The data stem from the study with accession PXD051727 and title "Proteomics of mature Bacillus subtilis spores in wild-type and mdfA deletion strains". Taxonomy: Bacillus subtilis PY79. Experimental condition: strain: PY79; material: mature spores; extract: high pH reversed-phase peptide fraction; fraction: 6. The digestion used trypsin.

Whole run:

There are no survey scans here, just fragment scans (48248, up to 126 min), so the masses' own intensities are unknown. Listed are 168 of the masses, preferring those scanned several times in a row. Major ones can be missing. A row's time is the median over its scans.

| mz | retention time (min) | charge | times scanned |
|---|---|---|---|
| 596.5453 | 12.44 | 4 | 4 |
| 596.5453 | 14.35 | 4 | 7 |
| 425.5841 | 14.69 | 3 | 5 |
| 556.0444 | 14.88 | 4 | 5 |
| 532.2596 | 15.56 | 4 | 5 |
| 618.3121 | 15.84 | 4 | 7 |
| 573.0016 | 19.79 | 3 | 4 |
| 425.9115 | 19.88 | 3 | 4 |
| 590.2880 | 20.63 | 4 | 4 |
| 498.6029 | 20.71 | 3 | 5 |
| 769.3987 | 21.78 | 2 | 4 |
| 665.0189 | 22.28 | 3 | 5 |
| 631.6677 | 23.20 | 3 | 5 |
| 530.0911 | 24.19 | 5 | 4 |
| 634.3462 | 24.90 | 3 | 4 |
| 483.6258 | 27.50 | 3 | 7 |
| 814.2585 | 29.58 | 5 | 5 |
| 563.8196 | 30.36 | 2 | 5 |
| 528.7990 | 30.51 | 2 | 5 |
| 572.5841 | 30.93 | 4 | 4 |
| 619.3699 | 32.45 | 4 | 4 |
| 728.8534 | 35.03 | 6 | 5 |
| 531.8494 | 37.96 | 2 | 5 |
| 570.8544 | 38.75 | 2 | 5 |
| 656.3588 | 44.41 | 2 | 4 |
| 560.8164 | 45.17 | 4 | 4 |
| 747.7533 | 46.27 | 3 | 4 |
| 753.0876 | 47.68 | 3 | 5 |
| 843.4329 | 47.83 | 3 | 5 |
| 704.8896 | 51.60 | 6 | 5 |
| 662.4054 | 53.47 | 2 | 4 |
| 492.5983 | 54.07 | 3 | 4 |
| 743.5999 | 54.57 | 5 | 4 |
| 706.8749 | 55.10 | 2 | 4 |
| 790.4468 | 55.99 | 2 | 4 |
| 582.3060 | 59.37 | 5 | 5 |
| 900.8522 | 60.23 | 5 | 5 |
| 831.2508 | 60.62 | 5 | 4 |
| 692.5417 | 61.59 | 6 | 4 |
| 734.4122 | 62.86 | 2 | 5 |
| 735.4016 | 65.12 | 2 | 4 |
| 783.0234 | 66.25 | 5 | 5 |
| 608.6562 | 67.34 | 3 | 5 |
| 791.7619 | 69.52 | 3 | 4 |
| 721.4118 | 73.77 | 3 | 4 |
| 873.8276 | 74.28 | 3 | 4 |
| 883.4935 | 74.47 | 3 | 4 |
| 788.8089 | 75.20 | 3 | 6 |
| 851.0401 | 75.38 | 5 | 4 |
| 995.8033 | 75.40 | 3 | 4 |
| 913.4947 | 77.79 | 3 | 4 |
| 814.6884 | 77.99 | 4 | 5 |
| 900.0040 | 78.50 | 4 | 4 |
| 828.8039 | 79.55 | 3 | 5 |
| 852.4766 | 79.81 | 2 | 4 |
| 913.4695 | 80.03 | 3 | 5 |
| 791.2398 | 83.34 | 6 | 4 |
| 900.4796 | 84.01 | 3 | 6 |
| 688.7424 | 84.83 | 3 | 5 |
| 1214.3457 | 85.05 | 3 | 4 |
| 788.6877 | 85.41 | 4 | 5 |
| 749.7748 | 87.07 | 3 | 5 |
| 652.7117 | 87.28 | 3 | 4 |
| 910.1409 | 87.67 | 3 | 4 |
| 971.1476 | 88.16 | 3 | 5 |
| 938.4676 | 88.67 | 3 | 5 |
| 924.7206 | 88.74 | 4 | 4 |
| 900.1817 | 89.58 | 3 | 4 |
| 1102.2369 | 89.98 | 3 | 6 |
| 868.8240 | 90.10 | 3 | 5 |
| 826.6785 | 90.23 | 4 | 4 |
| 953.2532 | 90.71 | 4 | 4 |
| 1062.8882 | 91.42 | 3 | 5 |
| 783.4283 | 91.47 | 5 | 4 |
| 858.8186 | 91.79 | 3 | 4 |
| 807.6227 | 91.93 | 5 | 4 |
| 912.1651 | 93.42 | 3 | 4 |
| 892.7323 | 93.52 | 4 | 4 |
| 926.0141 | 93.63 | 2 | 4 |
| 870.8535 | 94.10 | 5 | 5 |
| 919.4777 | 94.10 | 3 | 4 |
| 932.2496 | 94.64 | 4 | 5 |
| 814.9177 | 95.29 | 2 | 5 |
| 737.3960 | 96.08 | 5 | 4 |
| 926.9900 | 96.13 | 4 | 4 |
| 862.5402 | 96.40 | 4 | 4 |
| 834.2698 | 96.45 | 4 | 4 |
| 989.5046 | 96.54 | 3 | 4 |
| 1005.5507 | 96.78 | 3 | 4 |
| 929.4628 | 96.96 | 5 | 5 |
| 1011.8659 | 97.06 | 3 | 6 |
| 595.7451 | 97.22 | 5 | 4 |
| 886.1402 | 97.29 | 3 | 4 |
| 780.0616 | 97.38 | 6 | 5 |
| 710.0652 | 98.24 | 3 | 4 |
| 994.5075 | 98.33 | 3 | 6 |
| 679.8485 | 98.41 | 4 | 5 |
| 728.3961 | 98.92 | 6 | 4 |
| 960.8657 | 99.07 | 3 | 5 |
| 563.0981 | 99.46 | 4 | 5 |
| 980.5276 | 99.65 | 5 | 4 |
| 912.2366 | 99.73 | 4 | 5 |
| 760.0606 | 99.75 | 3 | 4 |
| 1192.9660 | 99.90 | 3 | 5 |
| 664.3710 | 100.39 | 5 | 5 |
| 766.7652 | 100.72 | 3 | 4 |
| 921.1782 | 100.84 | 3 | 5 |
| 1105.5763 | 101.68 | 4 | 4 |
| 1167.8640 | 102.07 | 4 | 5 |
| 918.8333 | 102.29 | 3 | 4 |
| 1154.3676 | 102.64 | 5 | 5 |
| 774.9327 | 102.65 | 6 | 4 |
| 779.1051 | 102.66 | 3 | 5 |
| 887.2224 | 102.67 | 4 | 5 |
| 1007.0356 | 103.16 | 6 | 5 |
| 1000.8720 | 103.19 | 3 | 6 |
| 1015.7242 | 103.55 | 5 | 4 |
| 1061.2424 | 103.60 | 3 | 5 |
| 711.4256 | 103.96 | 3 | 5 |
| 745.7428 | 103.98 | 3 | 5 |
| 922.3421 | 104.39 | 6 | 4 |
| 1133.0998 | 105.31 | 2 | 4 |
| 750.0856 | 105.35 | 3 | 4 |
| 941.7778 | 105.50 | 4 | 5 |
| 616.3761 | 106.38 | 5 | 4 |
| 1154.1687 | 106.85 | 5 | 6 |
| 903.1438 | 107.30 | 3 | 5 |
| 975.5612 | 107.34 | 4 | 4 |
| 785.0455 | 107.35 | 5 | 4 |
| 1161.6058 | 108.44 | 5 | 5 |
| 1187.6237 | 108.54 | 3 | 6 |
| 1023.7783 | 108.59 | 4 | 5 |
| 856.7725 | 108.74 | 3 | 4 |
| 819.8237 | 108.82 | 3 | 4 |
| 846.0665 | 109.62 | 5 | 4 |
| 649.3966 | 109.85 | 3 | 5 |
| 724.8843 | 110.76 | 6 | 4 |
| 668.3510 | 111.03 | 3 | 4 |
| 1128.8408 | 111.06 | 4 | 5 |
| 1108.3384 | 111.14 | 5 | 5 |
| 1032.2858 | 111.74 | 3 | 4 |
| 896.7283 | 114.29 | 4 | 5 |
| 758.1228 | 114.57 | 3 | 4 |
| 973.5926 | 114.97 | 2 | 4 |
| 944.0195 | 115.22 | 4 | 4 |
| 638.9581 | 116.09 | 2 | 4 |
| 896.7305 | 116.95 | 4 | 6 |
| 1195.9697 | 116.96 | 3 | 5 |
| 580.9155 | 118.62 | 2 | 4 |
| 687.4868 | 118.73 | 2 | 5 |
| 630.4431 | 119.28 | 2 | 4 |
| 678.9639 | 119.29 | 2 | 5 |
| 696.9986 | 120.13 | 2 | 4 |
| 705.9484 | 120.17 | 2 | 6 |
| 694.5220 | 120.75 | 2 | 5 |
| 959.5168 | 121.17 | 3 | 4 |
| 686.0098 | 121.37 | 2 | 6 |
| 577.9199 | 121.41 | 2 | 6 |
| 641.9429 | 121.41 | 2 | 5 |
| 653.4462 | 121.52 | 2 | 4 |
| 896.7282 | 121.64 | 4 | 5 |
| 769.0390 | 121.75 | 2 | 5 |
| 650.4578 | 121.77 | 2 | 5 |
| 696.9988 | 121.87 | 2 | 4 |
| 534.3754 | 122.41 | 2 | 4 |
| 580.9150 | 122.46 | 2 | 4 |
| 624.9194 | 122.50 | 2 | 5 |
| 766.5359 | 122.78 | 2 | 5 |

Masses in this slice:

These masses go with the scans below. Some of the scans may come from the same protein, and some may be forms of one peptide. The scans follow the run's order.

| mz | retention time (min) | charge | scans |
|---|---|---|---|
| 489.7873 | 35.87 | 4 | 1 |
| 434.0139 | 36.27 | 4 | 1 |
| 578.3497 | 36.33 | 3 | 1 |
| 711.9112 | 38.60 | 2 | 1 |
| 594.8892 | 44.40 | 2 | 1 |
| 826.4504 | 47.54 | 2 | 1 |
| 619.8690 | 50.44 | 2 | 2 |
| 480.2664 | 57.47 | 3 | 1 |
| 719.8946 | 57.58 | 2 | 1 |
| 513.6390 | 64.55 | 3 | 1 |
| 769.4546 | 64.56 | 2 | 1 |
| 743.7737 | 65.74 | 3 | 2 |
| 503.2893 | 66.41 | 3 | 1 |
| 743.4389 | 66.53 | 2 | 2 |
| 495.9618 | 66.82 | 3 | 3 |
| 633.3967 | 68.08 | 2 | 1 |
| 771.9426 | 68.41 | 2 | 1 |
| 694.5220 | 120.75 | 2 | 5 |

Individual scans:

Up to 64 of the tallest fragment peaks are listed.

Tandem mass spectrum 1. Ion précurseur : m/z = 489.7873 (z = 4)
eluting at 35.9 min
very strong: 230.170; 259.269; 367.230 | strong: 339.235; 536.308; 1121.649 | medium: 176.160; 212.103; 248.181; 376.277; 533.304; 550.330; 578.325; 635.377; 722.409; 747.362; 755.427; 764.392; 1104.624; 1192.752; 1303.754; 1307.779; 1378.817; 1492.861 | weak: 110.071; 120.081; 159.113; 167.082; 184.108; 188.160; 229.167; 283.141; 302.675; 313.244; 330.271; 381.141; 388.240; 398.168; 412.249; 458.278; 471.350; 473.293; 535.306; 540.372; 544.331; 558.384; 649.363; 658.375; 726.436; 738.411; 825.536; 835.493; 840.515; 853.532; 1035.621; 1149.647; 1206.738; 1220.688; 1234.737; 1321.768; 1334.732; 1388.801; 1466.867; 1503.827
Peak identities: 376.277 [y1 +K(tmt)], 536.308 [y2 +C(cam)], 635.377 [y3 +V], 722.409 [y4 +S], 835.493 [y5 +L], 1192.752 [y6 +K(tmt)], 1307.779 [y7 +D], 1378.817 [y8 +A], 1492.861 [y9 +N], 367.230 [b1 +(tmt)-H], 578.325 [b3 +PN], 649.363 [b4 +A], 764.392 [b5 +D], 1121.649 [b6 +K(tmt)], 1234.737 [b7 +L], 412.249 [b7^3], 1321.768 [b8 +S], 747.362 [b5-NH3], 1104.624 [b6-NH3], 1303.754 [b8-H2O], 339.235 [a1], 550.330 [a3], 1206.738 [a7], 184.108 [PN-CO internal], 212.103 [PN internal], 283.141 [PNA internal], 398.168 [PNAD internal], 471.350 [K(tmt)L internal], 473.293 [DK(tmt) internal], 540.372 [K(tmt)LS-H2O internal], 544.331 [ADK(tmt) internal], 558.384 [K(tmt)LS internal], 658.375 [NADK(tmt) internal], 755.427 [PNADK(tmt) internal], 110.071 [immonium H], 230.170 [tag ion]
Likeliest peptide: (tmt)-HPNADK(tmt)LSVC(cam)K(tmt) [99%]
Protein: Putative tRNA-binding protein YtpR (ytpR, O34943)

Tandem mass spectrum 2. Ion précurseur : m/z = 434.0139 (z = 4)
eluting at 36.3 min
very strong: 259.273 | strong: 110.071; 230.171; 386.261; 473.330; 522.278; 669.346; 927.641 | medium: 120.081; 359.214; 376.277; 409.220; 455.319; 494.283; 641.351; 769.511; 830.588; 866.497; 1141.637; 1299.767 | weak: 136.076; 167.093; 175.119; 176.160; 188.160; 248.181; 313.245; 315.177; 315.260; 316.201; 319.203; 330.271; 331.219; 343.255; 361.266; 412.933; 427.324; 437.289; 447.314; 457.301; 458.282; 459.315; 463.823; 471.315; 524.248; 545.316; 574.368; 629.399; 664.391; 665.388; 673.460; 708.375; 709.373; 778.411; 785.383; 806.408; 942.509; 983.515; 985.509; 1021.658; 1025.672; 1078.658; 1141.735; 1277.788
Peak identities: 376.277 [y1 +K(tmt)], 473.330 [y2 +P], 830.588 [y3 +K(tmt)], 927.641 [y4 +P], 359.214 [b1 +(tmt)-E], 522.278 [b2 +Y], 669.346 [b3 +F], 806.408 [b4 +H], 455.319 [y2-H2O], 331.219 [a1], 494.283 [a2], 641.351 [a3], 778.411 [a4], 110.071 [immonium H], 120.081 [immonium F], 136.076 [immonium Y], 230.171 [tag ion]
Likeliest peptide: (tmt)-EYFHPK(tmt)PK(tmt) [99%]
Protein: rRNA adenine N-6-methyltransferase (ermC', P13956)

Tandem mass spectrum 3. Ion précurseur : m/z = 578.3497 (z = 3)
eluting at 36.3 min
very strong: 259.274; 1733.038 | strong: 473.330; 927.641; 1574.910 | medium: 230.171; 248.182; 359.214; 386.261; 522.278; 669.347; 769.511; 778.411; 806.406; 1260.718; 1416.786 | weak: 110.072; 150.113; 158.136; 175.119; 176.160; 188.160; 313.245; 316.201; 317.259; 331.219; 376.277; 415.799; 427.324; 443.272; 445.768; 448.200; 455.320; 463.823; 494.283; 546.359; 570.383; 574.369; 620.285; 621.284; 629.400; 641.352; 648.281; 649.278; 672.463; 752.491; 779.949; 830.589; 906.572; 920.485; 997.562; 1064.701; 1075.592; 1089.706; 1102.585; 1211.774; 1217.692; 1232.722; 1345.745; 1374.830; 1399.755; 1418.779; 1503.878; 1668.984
The same neutral mass as scan 2, at another charge and at about the same time. Shared peaks include that scan's b1, b2, b3, b4, y1, y2, y3 and y4.
Peak identities: 376.277 [y1 +K(tmt)], 473.330 [y2 +P], 830.589 [y3 +K(tmt)], 415.799 [y3^2], 927.641 [y4 +P], 1064.701 [y5 +H], 1211.774 [y6 +F], 1374.830 [y7 +Y], 359.214 [b1 +(tmt)-E], 522.278 [b2 +Y], 669.347 [b3 +F], 806.406 [b4 +H], 1260.718 [b6 +PK(tmt)], 455.320 [y2-H2O], 331.219 [a1], 494.283 [a2], 641.352 [a3], 778.411 [a4], 1232.722 [a6], 1733.038 [precursor], 448.200 [YFH internal], 110.072 [immonium H], 230.171 [tag ion]
Likeliest peptide: (tmt)-EYFHPK(tmt)PK(tmt) [99%]
Protein: rRNA adenine N-6-methyltransferase (ermC', P13956)

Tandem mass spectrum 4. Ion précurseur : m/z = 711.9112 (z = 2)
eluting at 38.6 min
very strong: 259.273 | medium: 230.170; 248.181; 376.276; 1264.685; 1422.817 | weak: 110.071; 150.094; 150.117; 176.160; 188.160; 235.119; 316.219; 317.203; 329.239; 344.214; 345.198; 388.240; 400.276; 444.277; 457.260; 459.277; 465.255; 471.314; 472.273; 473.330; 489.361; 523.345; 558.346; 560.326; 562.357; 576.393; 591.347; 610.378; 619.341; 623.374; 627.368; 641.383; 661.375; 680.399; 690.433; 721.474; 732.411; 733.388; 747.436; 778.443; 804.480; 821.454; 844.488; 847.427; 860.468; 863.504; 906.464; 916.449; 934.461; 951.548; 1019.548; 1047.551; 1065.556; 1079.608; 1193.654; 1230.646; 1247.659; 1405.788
Peak identities: 376.276 [y1 +K(tmt)], 489.361 [y2 +L], 576.393 [y3 +S], 690.433 [y4 +N], 804.480 [y5 +N], 951.548 [y6 +F], 1079.608 [y7 +Q], 344.214 [b1 +(tmt)-N], 472.273 [b2 +Q], 619.341 [b3 +F], 733.388 [b4 +N], 847.427 [b5 +N], 934.461 [b6 +S], 1047.551 [b7 +L], 916.449 [b6-H2O], 316.219 [a1], 444.277 [a2], 591.347 [a3], 906.464 [a6], 1019.548 [a7], 1422.817 [precursor], 230.170 [tag ion]
Likeliest peptide: (tmt)-NQFNNSLK(tmt) [99%]
Protein: rRNA adenine N-6-methyltransferase (ermC', P13956)

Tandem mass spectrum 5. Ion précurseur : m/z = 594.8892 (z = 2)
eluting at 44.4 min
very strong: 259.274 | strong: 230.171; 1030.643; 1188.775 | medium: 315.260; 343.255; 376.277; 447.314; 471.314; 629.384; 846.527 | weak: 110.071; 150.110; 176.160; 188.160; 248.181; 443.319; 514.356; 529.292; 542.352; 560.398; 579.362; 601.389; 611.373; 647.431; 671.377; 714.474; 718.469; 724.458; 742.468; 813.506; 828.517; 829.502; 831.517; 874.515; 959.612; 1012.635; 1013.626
Peak identities: 376.277 [y1 +K(tmt)], 447.314 [y2 +A], 560.398 [y3 +I], 647.431 [y4 +S], 718.469 [y5 +A], 846.527 [y6 +Q], 343.255 [b1 +(tmt)-I], 471.314 [b2 +Q], 542.352 [b3 +A], 629.384 [b4 +S], 742.468 [b5 +I], 813.506 [b6 +A], 828.517 [y6-H2O], 829.502 [y6-NH3], 611.373 [b4-H2O], 724.458 [b5-H2O], 315.260 [a1], 443.319 [a2], 514.356 [a3], 601.389 [a4], 714.474 [a5], 1188.775 [precursor], 230.171 [tag ion]
Likeliest peptide: (tmt)-IQASIAK(tmt) [99%]
Protein: Chromosome partition protein Smc (smc, P51834)

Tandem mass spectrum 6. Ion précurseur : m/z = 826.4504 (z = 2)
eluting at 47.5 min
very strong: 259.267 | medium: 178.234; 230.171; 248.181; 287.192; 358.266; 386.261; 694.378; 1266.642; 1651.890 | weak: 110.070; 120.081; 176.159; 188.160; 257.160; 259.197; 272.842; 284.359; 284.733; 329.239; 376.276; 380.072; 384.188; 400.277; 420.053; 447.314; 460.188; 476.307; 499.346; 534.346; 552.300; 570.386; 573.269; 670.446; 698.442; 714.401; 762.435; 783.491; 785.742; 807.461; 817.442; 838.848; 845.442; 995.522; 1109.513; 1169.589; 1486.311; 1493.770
Peak identities: 376.276 [y1 +K(tmt)], 447.314 [y2 +A], 534.346 [y3 +S], 694.378 [y4 +C(cam)], 807.461 [y5 +I], 995.522 [y7 +GM], 1169.589 [y9 +SS], 1266.642 [y10 +P], 287.192 [b1 +(tmt)-G], 386.261 [b2 +V], 714.401 [b6], 845.442 [b7 +M], 259.197 [a1], 358.266 [a2], 817.442 [precursor-H2O^2], 1651.890 [precursor], 460.188 [PSSGM internal], 573.269 [PSSGMI internal], 230.171 [tag ion]
Likeliest peptide: (tmt)-GVPSSGMIC(cam)SAK(tmt) [99%]
Protein: Putative tRNA-binding protein YtpR (ytpR, O34943)

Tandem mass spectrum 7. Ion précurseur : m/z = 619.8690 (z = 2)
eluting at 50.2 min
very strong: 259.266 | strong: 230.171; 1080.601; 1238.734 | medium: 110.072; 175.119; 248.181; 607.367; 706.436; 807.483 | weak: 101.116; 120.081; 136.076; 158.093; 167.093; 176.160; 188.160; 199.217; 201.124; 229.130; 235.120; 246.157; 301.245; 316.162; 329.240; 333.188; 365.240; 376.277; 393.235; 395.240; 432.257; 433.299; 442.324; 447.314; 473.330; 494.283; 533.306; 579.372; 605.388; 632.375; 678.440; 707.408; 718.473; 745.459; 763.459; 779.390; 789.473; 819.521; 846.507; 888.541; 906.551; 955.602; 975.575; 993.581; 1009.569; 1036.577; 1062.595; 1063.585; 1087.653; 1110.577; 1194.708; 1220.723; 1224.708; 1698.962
Peak identities: 175.119 [y1 +R], 246.157 [y2 +A], 333.188 [y3 +S], 432.257 [y4 +V], 533.306 [y5 +T], 632.375 [y6 +V], 745.459 [y7 +L], 846.507 [y8 +T], 393.235 [b1 +(tmt)-Y], 494.283 [b2 +T], 607.367 [b3 +L], 706.436 [b4 +V], 807.483 [b5 +T], 906.551 [b6 +V], 993.581 [b7 +S], 158.093 [y1-NH3], 229.130 [y2-NH3], 316.162 [y3-NH3], 789.473 [b5-H2O], 888.541 [b6-H2O], 975.575 [b7-H2O], 365.240 [a1], 579.372 [a3], 678.440 [a4], 1238.734 [precursor], 136.076 [immonium Y], 230.171 [tag ion]
Likeliest peptide: (tmt)-YTLVTVSAR [99%]
Protein: DNA-directed RNA polymerase subunit omega (rpoZ, O35011)

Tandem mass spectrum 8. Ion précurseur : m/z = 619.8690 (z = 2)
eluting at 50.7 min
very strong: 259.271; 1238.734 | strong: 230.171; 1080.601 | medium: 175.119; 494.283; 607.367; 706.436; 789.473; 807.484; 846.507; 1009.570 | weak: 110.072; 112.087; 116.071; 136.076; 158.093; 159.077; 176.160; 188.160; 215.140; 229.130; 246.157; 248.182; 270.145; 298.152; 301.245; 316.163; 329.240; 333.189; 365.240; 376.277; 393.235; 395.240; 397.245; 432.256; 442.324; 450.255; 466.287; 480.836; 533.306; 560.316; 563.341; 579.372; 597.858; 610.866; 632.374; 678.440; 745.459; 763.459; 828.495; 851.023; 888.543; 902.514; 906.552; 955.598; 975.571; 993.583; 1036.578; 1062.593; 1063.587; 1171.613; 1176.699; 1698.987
The same precursor as scan 7. Shared peaks include that scan's y1, y2, y3, y4, y5, y6, y7 and y8.
Peak identities: 175.119 [y1 +R], 246.157 [y2 +A], 333.189 [y3 +S], 432.256 [y4 +V], 533.306 [y5 +T], 632.374 [y6 +V], 745.459 [y7 +L], 846.507 [y8 +T], 393.235 [b1 +(tmt)-Y], 494.283 [b2 +T], 607.367 [b3 +L], 706.436 [b4 +V], 807.484 [b5 +T], 906.552 [b6 +V], 993.583 [b7 +S], 158.093 [y1-NH3], 229.130 [y2-NH3], 316.163 [y3-NH3], 828.495 [y8-H2O], 789.473 [b5-H2O], 888.543 [b6-H2O], 975.571 [b7-H2O], 365.240 [a1], 466.287 [a2], 579.372 [a3], 678.440 [a4], 610.866 [precursor-H2O^2], 1238.734 [precursor], 112.087 [immonium R-NH3], 136.076 [immonium Y], 230.171 [tag ion]
Likeliest peptide: (tmt)-YTLVTVSAR [99%]
Protein: DNA-directed RNA polymerase subunit omega (rpoZ, O35011)

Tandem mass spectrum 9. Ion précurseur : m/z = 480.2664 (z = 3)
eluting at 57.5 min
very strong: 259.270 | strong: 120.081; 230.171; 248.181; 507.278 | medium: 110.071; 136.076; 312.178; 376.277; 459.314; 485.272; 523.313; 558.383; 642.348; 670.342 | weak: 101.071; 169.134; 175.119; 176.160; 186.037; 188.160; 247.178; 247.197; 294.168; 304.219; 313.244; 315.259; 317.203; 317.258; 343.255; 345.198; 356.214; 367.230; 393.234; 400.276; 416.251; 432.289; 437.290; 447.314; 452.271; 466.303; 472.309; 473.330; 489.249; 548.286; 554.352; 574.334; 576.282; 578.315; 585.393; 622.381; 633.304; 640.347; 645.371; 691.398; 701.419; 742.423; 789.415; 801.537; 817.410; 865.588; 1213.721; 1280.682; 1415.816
Peak identities: 376.277 [y1 +K(tmt)], 523.313 [y2 +M(ox)], 622.381 [y3 +V], 393.234 [b1 +(tmt)-Y], 507.278 [b2 +N], 670.342 [b3 +Y], 817.410 [b4 +F], 459.314 [y2-CH4SO], 558.383 [y3-CH4SO], 642.348 [a3], 789.415 [a4], 120.081 [immonium F], 136.076 [immonium Y], 230.171 [tag ion]
Likeliest peptide: (tmt)-YNYFVM(ox)K(tmt) [99%]
Protein: rRNA adenine N-6-methyltransferase (ermC', P13956)

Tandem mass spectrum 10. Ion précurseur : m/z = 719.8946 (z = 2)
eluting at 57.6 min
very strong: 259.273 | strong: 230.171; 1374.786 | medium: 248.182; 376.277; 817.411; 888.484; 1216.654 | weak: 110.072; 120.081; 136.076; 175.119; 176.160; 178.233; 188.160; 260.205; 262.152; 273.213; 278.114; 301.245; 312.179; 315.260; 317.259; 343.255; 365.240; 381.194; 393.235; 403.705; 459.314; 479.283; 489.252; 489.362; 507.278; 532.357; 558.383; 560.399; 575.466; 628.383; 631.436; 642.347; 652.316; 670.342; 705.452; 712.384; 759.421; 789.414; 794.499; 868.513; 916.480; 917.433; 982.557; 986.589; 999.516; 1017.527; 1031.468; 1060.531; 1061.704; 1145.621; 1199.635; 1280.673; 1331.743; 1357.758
The same neutral mass as scan 9, at another charge and at about the same time. Shared peaks include scan 9's b1, b2, b3, b4 and y1.
Peak identities: 376.277 [y1 +K(tmt)], 393.235 [b1 +(tmt)-Y], 507.278 [b2 +N], 670.342 [b3 +Y], 817.411 [b4 +F], 916.480 [b5 +V], 459.314 [y2-CH4SO], 558.383 [y3-CH4SO], 705.452 [y4-CH4SO], 868.513 [y5-CH4SO], 982.557 [y6-CH4SO], 999.516 [b6-CH4SO], 365.240 [a1], 479.283 [a2], 642.347 [a3], 789.414 [a4], 888.484 [a5], 120.081 [immonium F], 136.076 [immonium Y], 230.171 [tag ion]
Likeliest peptide: (tmt)-YNYFVM(ox)K(tmt) [99%]
Protein: rRNA adenine N-6-methyltransferase (ermC', P13956)

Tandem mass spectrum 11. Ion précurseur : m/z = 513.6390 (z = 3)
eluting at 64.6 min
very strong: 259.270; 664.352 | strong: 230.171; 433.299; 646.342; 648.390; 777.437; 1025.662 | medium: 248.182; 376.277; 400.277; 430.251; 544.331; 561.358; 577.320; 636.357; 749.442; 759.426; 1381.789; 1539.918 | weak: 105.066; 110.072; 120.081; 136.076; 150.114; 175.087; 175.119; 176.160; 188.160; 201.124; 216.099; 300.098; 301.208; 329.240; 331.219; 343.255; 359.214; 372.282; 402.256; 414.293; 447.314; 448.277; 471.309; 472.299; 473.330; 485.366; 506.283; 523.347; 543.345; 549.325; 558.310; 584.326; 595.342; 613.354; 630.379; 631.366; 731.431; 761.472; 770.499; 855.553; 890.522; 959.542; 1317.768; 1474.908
Peak identities: 376.277 [y1 +K(tmt)], 433.299 [y2 +G], 561.358 [y3 +Q], 648.390 [y4 +S], 761.472 [y5 +I], 359.214 [b1 +(tmt)-E], 430.251 [b2 +A], 577.320 [b3 +F], 664.352 [b4 +S], 777.437 [b5 +I], 890.522 [b6 +I], 543.345 [y3-H2O], 544.331 [y3-NH3], 630.379 [y4-H2O], 631.366 [y4-NH3], 472.299 [y7-H2O^2], 646.342 [b4-H2O], 759.426 [b5-H2O], 959.542 [b7-H2O], 331.219 [a1], 402.256 [a2], 549.325 [a3], 636.357 [a4], 749.442 [a5], 201.124 [SI internal], 216.099 [SQ internal], 120.081 [immonium F], 230.171 [tag ion]
Likeliest peptide: (tmt)-EAFSIISQGK(tmt) isolated at M+1 [99%]
Protein: Chromosome partition protein Smc (smc, P51834)

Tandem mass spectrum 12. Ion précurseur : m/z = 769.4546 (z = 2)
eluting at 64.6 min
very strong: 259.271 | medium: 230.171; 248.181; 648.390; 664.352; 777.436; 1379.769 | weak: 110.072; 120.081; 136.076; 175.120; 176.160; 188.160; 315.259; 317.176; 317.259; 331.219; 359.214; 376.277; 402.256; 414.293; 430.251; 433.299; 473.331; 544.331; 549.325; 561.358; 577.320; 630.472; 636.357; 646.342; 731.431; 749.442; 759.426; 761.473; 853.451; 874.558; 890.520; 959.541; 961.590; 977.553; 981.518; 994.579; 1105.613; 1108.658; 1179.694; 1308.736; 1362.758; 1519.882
Peak identities: 376.277 [y1 +K(tmt)], 433.299 [y2 +G], 561.358 [y3 +Q], 648.390 [y4 +S], 761.473 [y5 +I], 874.558 [y6 +I], 961.590 [y7 +S], 1108.658 [y8 +F], 1179.694 [y9 +A], 359.214 [b1 +(tmt)-E], 430.251 [b2 +A], 577.320 [b3 +F], 664.352 [b4 +S], 777.436 [b5 +I], 890.520 [b6 +I], 977.553 [b7 +S], 1105.613 [b8 +Q], 544.331 [y3-NH3], 646.342 [b4-H2O], 759.426 [b5-H2O], 959.541 [b7-H2O], 331.219 [a1], 402.256 [a2], 549.325 [a3], 636.357 [a4], 749.442 [a5], 120.081 [immonium F], 230.171 [tag ion]
Likeliest peptide: (tmt)-EAFSIISQGK(tmt) [99%]
Protein: Chromosome partition protein Smc (smc, P51834)

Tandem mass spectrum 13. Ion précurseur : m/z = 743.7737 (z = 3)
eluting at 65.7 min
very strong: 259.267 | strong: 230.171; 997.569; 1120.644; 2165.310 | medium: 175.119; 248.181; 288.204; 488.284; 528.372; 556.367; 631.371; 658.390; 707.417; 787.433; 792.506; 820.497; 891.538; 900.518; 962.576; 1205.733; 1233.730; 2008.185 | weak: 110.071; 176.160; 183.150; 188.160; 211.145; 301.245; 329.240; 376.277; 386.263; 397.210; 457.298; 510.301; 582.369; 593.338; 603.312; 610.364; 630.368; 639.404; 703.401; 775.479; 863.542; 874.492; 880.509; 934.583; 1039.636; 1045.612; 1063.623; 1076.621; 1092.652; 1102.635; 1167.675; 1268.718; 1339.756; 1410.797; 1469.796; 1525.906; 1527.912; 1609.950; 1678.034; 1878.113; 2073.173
Peak identities: 175.119 [y1 +R], 288.204 [y2 +L], 488.284 [y4 +AE], 603.312 [y5 +D], 329.240 [b1 +(tmt)-V], 386.263 [b2 +G], 457.298 [b3 +A], 556.367 [b4 +V], 703.401 [b5 +M(ox)], 1609.950 [y13-CH4SO], 639.404 [b5-CH4SO], 880.509 [b8-CH4SO], 1678.034 [b13-CH4SO], 1878.113 [b15-CH4SO], 301.245 [a1], 528.372 [a4], 230.171 [tag ion]
Likeliest peptide: (tmt)-VGAVM(ox)PSGLVIK(tmt)DAELR [90%]
Protein: Putative tRNA-binding protein YtpR (ytpR, O34943)

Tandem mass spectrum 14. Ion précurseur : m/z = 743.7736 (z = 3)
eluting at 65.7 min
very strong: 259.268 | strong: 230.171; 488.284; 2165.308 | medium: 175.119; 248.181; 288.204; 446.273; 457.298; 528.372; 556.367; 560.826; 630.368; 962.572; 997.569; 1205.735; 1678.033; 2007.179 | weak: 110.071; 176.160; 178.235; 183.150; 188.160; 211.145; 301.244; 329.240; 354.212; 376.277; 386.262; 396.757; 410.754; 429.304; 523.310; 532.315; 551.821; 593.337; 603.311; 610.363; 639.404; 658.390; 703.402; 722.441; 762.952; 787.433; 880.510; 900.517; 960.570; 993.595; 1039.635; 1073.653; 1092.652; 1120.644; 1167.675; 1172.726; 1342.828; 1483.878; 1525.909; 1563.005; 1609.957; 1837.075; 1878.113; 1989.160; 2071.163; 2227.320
The same precursor as scan 13 and at about the same time. Shared peaks include that scan's b2, b3, b4, b5, y1, y2, y4 and y5.
Peak identities: 175.119 [y1 +R], 288.204 [y2 +L], 488.284 [y4 +AE], 603.311 [y5 +D], 960.570 [y6 +K(tmt)], 1073.653 [y7 +I], 1172.726 [y8 +V], 1342.828 [y10 +GL], 329.240 [b1 +(tmt)-V], 386.262 [b2 +G], 457.298 [b3 +A], 556.367 [b4 +V], 703.402 [b5 +M(ox)], 1609.957 [y13-CH4SO], 1837.075 [y16-CH4SO], 639.404 [b5-CH4SO], 880.510 [b8-CH4SO], 993.595 [b9-CH4SO], 1563.005 [b12-CH4SO], 1678.033 [b13-CH4SO], 1878.113 [b15-CH4SO], 301.244 [a1], 429.304 [a3], 528.372 [a4], 722.441 [precursor-CH4SO^3], 230.171 [tag ion]
Likeliest peptide: (tmt)-VGAVM(ox)PSGLVIK(tmt)DAELR [99%]
Protein: Putative tRNA-binding protein YtpR (ytpR, O34943)

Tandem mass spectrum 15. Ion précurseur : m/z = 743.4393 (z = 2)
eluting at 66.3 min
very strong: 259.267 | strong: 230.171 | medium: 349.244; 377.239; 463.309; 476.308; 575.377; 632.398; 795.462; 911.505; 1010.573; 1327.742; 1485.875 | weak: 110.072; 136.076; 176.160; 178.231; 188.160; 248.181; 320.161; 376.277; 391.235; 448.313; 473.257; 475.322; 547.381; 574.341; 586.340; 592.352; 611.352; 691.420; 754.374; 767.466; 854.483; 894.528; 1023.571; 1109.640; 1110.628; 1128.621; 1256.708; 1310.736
Peak identities: 376.277 [y1 +K(tmt)], 463.309 [y2 +S], 592.352 [y3 +E], 691.420 [y4 +V], 854.483 [y5 +Y], 911.505 [y6 +G], 1010.573 [y7 +V], 1109.640 [y8 +V], 377.239 [b1 +(tmt)-F], 476.308 [b2 +V], 575.377 [b3 +V], 632.398 [b4 +G], 795.462 [b5 +Y], 894.528 [b6 +V], 1023.571 [b7 +E], 574.341 [y3-H2O], 349.244 [a1], 448.313 [a2], 547.381 [a3], 767.466 [a5], 1485.875 [precursor], 320.161 [VGY internal], 136.076 [immonium Y], 230.171 [tag ion]
Likeliest peptide: (tmt)-FVVGYVESK(tmt) [99%]
Protein: Putative tRNA-binding protein YtpR (ytpR, O34943)

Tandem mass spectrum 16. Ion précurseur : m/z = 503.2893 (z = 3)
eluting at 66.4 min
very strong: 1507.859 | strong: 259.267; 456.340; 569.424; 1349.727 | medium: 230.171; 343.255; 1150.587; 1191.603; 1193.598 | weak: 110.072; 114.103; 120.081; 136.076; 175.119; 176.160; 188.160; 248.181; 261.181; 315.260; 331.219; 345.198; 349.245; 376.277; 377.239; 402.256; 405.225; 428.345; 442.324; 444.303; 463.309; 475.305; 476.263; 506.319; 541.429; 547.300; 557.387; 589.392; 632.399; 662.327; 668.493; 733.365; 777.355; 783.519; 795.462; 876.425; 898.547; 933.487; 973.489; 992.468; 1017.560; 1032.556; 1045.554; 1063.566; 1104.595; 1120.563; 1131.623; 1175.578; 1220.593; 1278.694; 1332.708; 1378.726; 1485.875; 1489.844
Peak identities: 376.277 [y1 +K(tmt)], 463.309 [y2 +S], 933.487 [y6], 1032.556 [y7 +V], 1131.623 [y8 +V], 377.239 [b1 +(tmt)-F], 632.399 [b4 +VVG], 795.462 [b5 +Y], 1045.554 [b7 +VE(na)], 349.245 [a1], 1017.560 [a7], 1507.859 [precursor], 120.081 [immonium F], 136.076 [immonium Y], 230.171 [tag ion]
Likeliest peptide: (tmt)-FVVGYVESK(tmt) with a sodium ion in place of a proton (+21.982 Da); the site is not settled [40%]; alternatively none of these [60%]
Protein: Putative tRNA-binding protein YtpR (ytpR, O34943), if the peptide is right

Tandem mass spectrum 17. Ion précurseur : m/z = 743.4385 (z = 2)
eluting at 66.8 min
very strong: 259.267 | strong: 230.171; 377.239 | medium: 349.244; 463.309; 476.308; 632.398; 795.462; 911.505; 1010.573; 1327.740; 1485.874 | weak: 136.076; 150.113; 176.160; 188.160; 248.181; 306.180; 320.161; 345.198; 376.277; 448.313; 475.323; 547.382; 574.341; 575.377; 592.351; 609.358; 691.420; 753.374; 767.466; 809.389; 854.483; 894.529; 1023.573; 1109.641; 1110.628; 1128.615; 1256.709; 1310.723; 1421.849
Same precursor as scan 15. Recurring here: scan 15's y1, y2, y3, y4, y5, y6, y7 and y8.
Peak identities: 376.277 [y1 +K(tmt)], 463.309 [y2 +S], 592.351 [y3 +E], 691.420 [y4 +V], 854.483 [y5 +Y], 911.505 [y6 +G], 1010.573 [y7 +V], 1109.641 [y8 +V], 377.239 [b1 +(tmt)-F], 476.308 [b2 +V], 575.377 [b3 +V], 632.398 [b4 +G], 795.462 [b5 +Y], 894.529 [b6 +V], 1023.573 [b7 +E], 574.341 [y3-H2O], 349.244 [a1], 448.313 [a2], 547.382 [a3], 767.466 [a5], 1485.874 [precursor], 320.161 [VGY internal], 136.076 [immonium Y], 230.171 [tag ion]
Likeliest peptide: (tmt)-FVVGYVESK(tmt) [99%]
Protein: Putative tRNA-binding protein YtpR (ytpR, O34943)

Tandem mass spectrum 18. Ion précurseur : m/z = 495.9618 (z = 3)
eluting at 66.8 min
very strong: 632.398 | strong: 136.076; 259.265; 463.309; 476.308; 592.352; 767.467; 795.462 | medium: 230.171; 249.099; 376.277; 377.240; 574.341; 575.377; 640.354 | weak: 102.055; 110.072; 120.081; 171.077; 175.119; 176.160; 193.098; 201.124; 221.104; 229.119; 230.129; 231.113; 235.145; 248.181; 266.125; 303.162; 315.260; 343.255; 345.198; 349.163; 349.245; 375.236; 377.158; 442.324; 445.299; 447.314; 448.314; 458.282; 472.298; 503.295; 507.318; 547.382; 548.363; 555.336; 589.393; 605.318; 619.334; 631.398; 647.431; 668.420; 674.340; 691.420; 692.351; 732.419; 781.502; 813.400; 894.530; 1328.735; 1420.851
Same neutral mass as scan 15, at another charge. Shared peaks include that scan's b3, b4, b5, b6, y1, y2, y3 and y4.
Peak identities: 376.277 [y1 +K(tmt)], 463.309 [y2 +S], 592.352 [y3 +E], 691.420 [y4 +V], 377.240 [b1 +(tmt)-F], 476.308 [b2 +V], 575.377 [b3 +V], 632.398 [b4 +G], 795.462 [b5 +Y], 894.530 [b6 +V], 445.299 [y2-H2O], 574.341 [y3-H2O], 349.245 [a1], 448.314 [a2], 547.382 [a3], 767.467 [a5], 201.124 [VE-CO internal], 229.119 [VE internal], 102.055 [immonium E], 120.081 [immonium F], 136.076 [immonium Y], 230.171 [tag ion]
Likeliest peptide: (tmt)-FVVGYVESK(tmt) [99%]
Protein: Putative tRNA-binding protein YtpR (ytpR, O34943)
Further peaks fit a co-eluting peptide: (tmt)-IEM(ox)LLHQVTR (3+, m/z 495.62): 175.119 [y1], 375.236 [y3], 472.298 [b2], 503.295 [y4], 619.334 [b3], 640.354 [y5], 732.419 [b4]

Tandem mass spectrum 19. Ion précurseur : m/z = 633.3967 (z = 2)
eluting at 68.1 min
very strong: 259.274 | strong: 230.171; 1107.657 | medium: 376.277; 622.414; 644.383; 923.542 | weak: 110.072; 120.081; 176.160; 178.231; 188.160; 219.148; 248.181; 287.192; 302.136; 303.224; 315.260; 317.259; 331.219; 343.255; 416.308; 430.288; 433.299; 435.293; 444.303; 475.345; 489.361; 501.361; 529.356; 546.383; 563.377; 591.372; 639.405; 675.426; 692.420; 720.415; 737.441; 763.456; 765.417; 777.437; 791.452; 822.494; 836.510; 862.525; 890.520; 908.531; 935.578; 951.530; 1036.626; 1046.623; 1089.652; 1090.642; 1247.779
Peak identities: 376.277 [y1 +K(tmt)], 475.345 [y2 +V], 622.414 [y3 +F], 737.441 [y4 +D], 836.510 [y5 +V], 923.542 [y6 +S], 343.255 [b1 +(tmt)-I], 430.288 [b2 +S], 529.356 [b3 +V], 644.383 [b4 +D], 791.452 [b5 +F], 890.520 [b6 +V], 720.415 [y4-NH3], 315.260 [a1], 501.361 [a3], 763.456 [a5], 862.525 [a6], 302.136 [SVD internal], 120.081 [immonium F], 230.171 [tag ion]
Likeliest peptide: (tmt)-ISVDFVK(tmt) [99%]
Protein: Chromosome partition protein Smc (smc, P51834)

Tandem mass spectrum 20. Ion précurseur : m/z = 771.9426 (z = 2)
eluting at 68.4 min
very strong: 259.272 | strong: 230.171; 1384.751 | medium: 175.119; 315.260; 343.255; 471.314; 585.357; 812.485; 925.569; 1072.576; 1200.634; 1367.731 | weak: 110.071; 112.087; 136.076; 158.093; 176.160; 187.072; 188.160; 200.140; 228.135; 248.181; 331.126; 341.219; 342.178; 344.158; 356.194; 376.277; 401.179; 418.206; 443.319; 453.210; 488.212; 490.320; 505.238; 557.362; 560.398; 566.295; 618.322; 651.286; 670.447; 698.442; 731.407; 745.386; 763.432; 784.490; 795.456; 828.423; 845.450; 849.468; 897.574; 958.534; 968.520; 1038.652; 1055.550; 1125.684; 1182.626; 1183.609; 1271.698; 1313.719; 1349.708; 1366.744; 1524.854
Peak identities: 175.119 [y1 +R], 418.206 [y4 +GGE], 505.238 [y5 +S], 618.322 [y6 +L], 731.407 [y7 +L], 845.450 [y8 +N], 958.534 [y9 +L], 1072.576 [y10 +N], 1200.634 [y11 +Q], 343.255 [b1 +(tmt)-L], 471.314 [b2 +Q], 585.357 [b3 +N], 698.442 [b4 +L], 812.485 [b5 +N], 925.569 [b6 +L], 1038.652 [b7 +L], 1125.684 [b8 +S], 158.093 [y1-NH3], 344.158 [y3-NH3], 401.179 [y4-NH3], 488.212 [y5-NH3], 828.423 [y8-NH3], 1055.550 [y10-NH3], 1182.626 [y11-H2O], 1183.609 [y11-NH3], 795.456 [b5-NH3], 315.260 [a1], 443.319 [a2], 557.362 [a3], 670.447 [a4], 784.490 [a5], 897.574 [a6], 763.432 [precursor-NH3^2], 187.072 [GE internal], 200.140 [NL-CO internal], 228.135 [NL internal], 331.126 [SGGE internal], 341.219 [LNL internal], 342.178 [NLN internal], 356.194 [QNL internal], 112.087 [immonium R-NH3], 230.171 [tag ion]
Likeliest peptide: (tmt)-LQNLNLLSGGER [99%]
Protein: Chromosome partition protein Smc (smc, P51834)

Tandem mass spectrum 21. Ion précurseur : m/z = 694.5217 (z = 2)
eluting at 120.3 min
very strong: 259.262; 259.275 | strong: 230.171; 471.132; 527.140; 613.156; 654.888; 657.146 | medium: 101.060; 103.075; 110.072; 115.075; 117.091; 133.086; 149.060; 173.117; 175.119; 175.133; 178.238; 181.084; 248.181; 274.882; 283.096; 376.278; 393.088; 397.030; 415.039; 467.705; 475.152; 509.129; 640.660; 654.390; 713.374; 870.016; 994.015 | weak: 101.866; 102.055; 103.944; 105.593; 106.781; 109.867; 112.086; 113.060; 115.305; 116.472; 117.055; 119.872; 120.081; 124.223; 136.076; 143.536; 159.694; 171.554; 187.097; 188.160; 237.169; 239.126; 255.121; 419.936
Peak identities: no assignments
Likeliest peptide: unidentified

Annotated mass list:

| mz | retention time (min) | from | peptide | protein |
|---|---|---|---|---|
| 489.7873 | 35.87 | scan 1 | (tmt)-HPNADK(tmt)LSVC(cam)K(tmt) | ytpR |
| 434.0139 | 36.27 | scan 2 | (tmt)-EYFHPK(tmt)PK(tmt) | ermC' |
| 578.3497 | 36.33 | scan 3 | (tmt)-EYFHPK(tmt)PK(tmt) | ermC' |
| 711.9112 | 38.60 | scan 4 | (tmt)-NQFNNSLK(tmt) | ermC' |
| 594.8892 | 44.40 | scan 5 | (tmt)-IQASIAK(tmt) | smc |
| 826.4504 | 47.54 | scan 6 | (tmt)-GVPSSGMIC(cam)SAK(tmt) | ytpR |
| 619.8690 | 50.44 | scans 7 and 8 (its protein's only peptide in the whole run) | (tmt)-YTLVTVSAR | rpoZ (rests on one peptide) |
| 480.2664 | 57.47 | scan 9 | (tmt)-YNYFVM(ox)K(tmt) | ermC' |
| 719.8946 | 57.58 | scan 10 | (tmt)-YNYFVM(ox)K(tmt) | ermC' |
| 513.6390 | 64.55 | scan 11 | (tmt)-EAFSIISQGK(tmt) isolated at M+1 | smc |
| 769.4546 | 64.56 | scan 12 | (tmt)-EAFSIISQGK(tmt) | smc |
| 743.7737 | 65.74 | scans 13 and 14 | (tmt)-VGAVM(ox)PSGLVIK(tmt)DAELR | ytpR |
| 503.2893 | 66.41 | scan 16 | (tmt)-FVVGYVESK(tmt), carrying a sodium ion in place of a proton (+21.982 Da) at an undetermined site (only a guess) | ytpR, if the peptide is right |
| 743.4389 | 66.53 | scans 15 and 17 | (tmt)-FVVGYVESK(tmt) | ytpR |
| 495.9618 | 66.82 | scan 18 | (tmt)-FVVGYVESK(tmt) | ytpR |
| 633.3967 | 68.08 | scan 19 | (tmt)-ISVDFVK(tmt) | smc |
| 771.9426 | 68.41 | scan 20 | (tmt)-LQNLNLLSGGER | smc |
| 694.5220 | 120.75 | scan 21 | unassigned | - |

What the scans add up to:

- Scans 1, 6, 13, 14, 15, 17 and 18: 4 peptides of Putative tRNA-binding protein YtpR (ytpR, O34943). These scans cover residues 96-104, 107-117 and 145-173 of its 201 residues. Scan 16 may belong here too.
- Scans 2, 3, 4, 9 and 10: 3 peptides of rRNA adenine N-6-methyltransferase (ermC', P13956). These scans cover residues 161-168, 191-197 and 210-217 of its 244 residues.
- Scans 5, 11, 12, 19 and 20: 4 peptides of Chromosome partition protein Smc (smc, P51834). These scans cover residues 18-24, 136-145, 207-213 and 1083-1094 of its 1186 residues.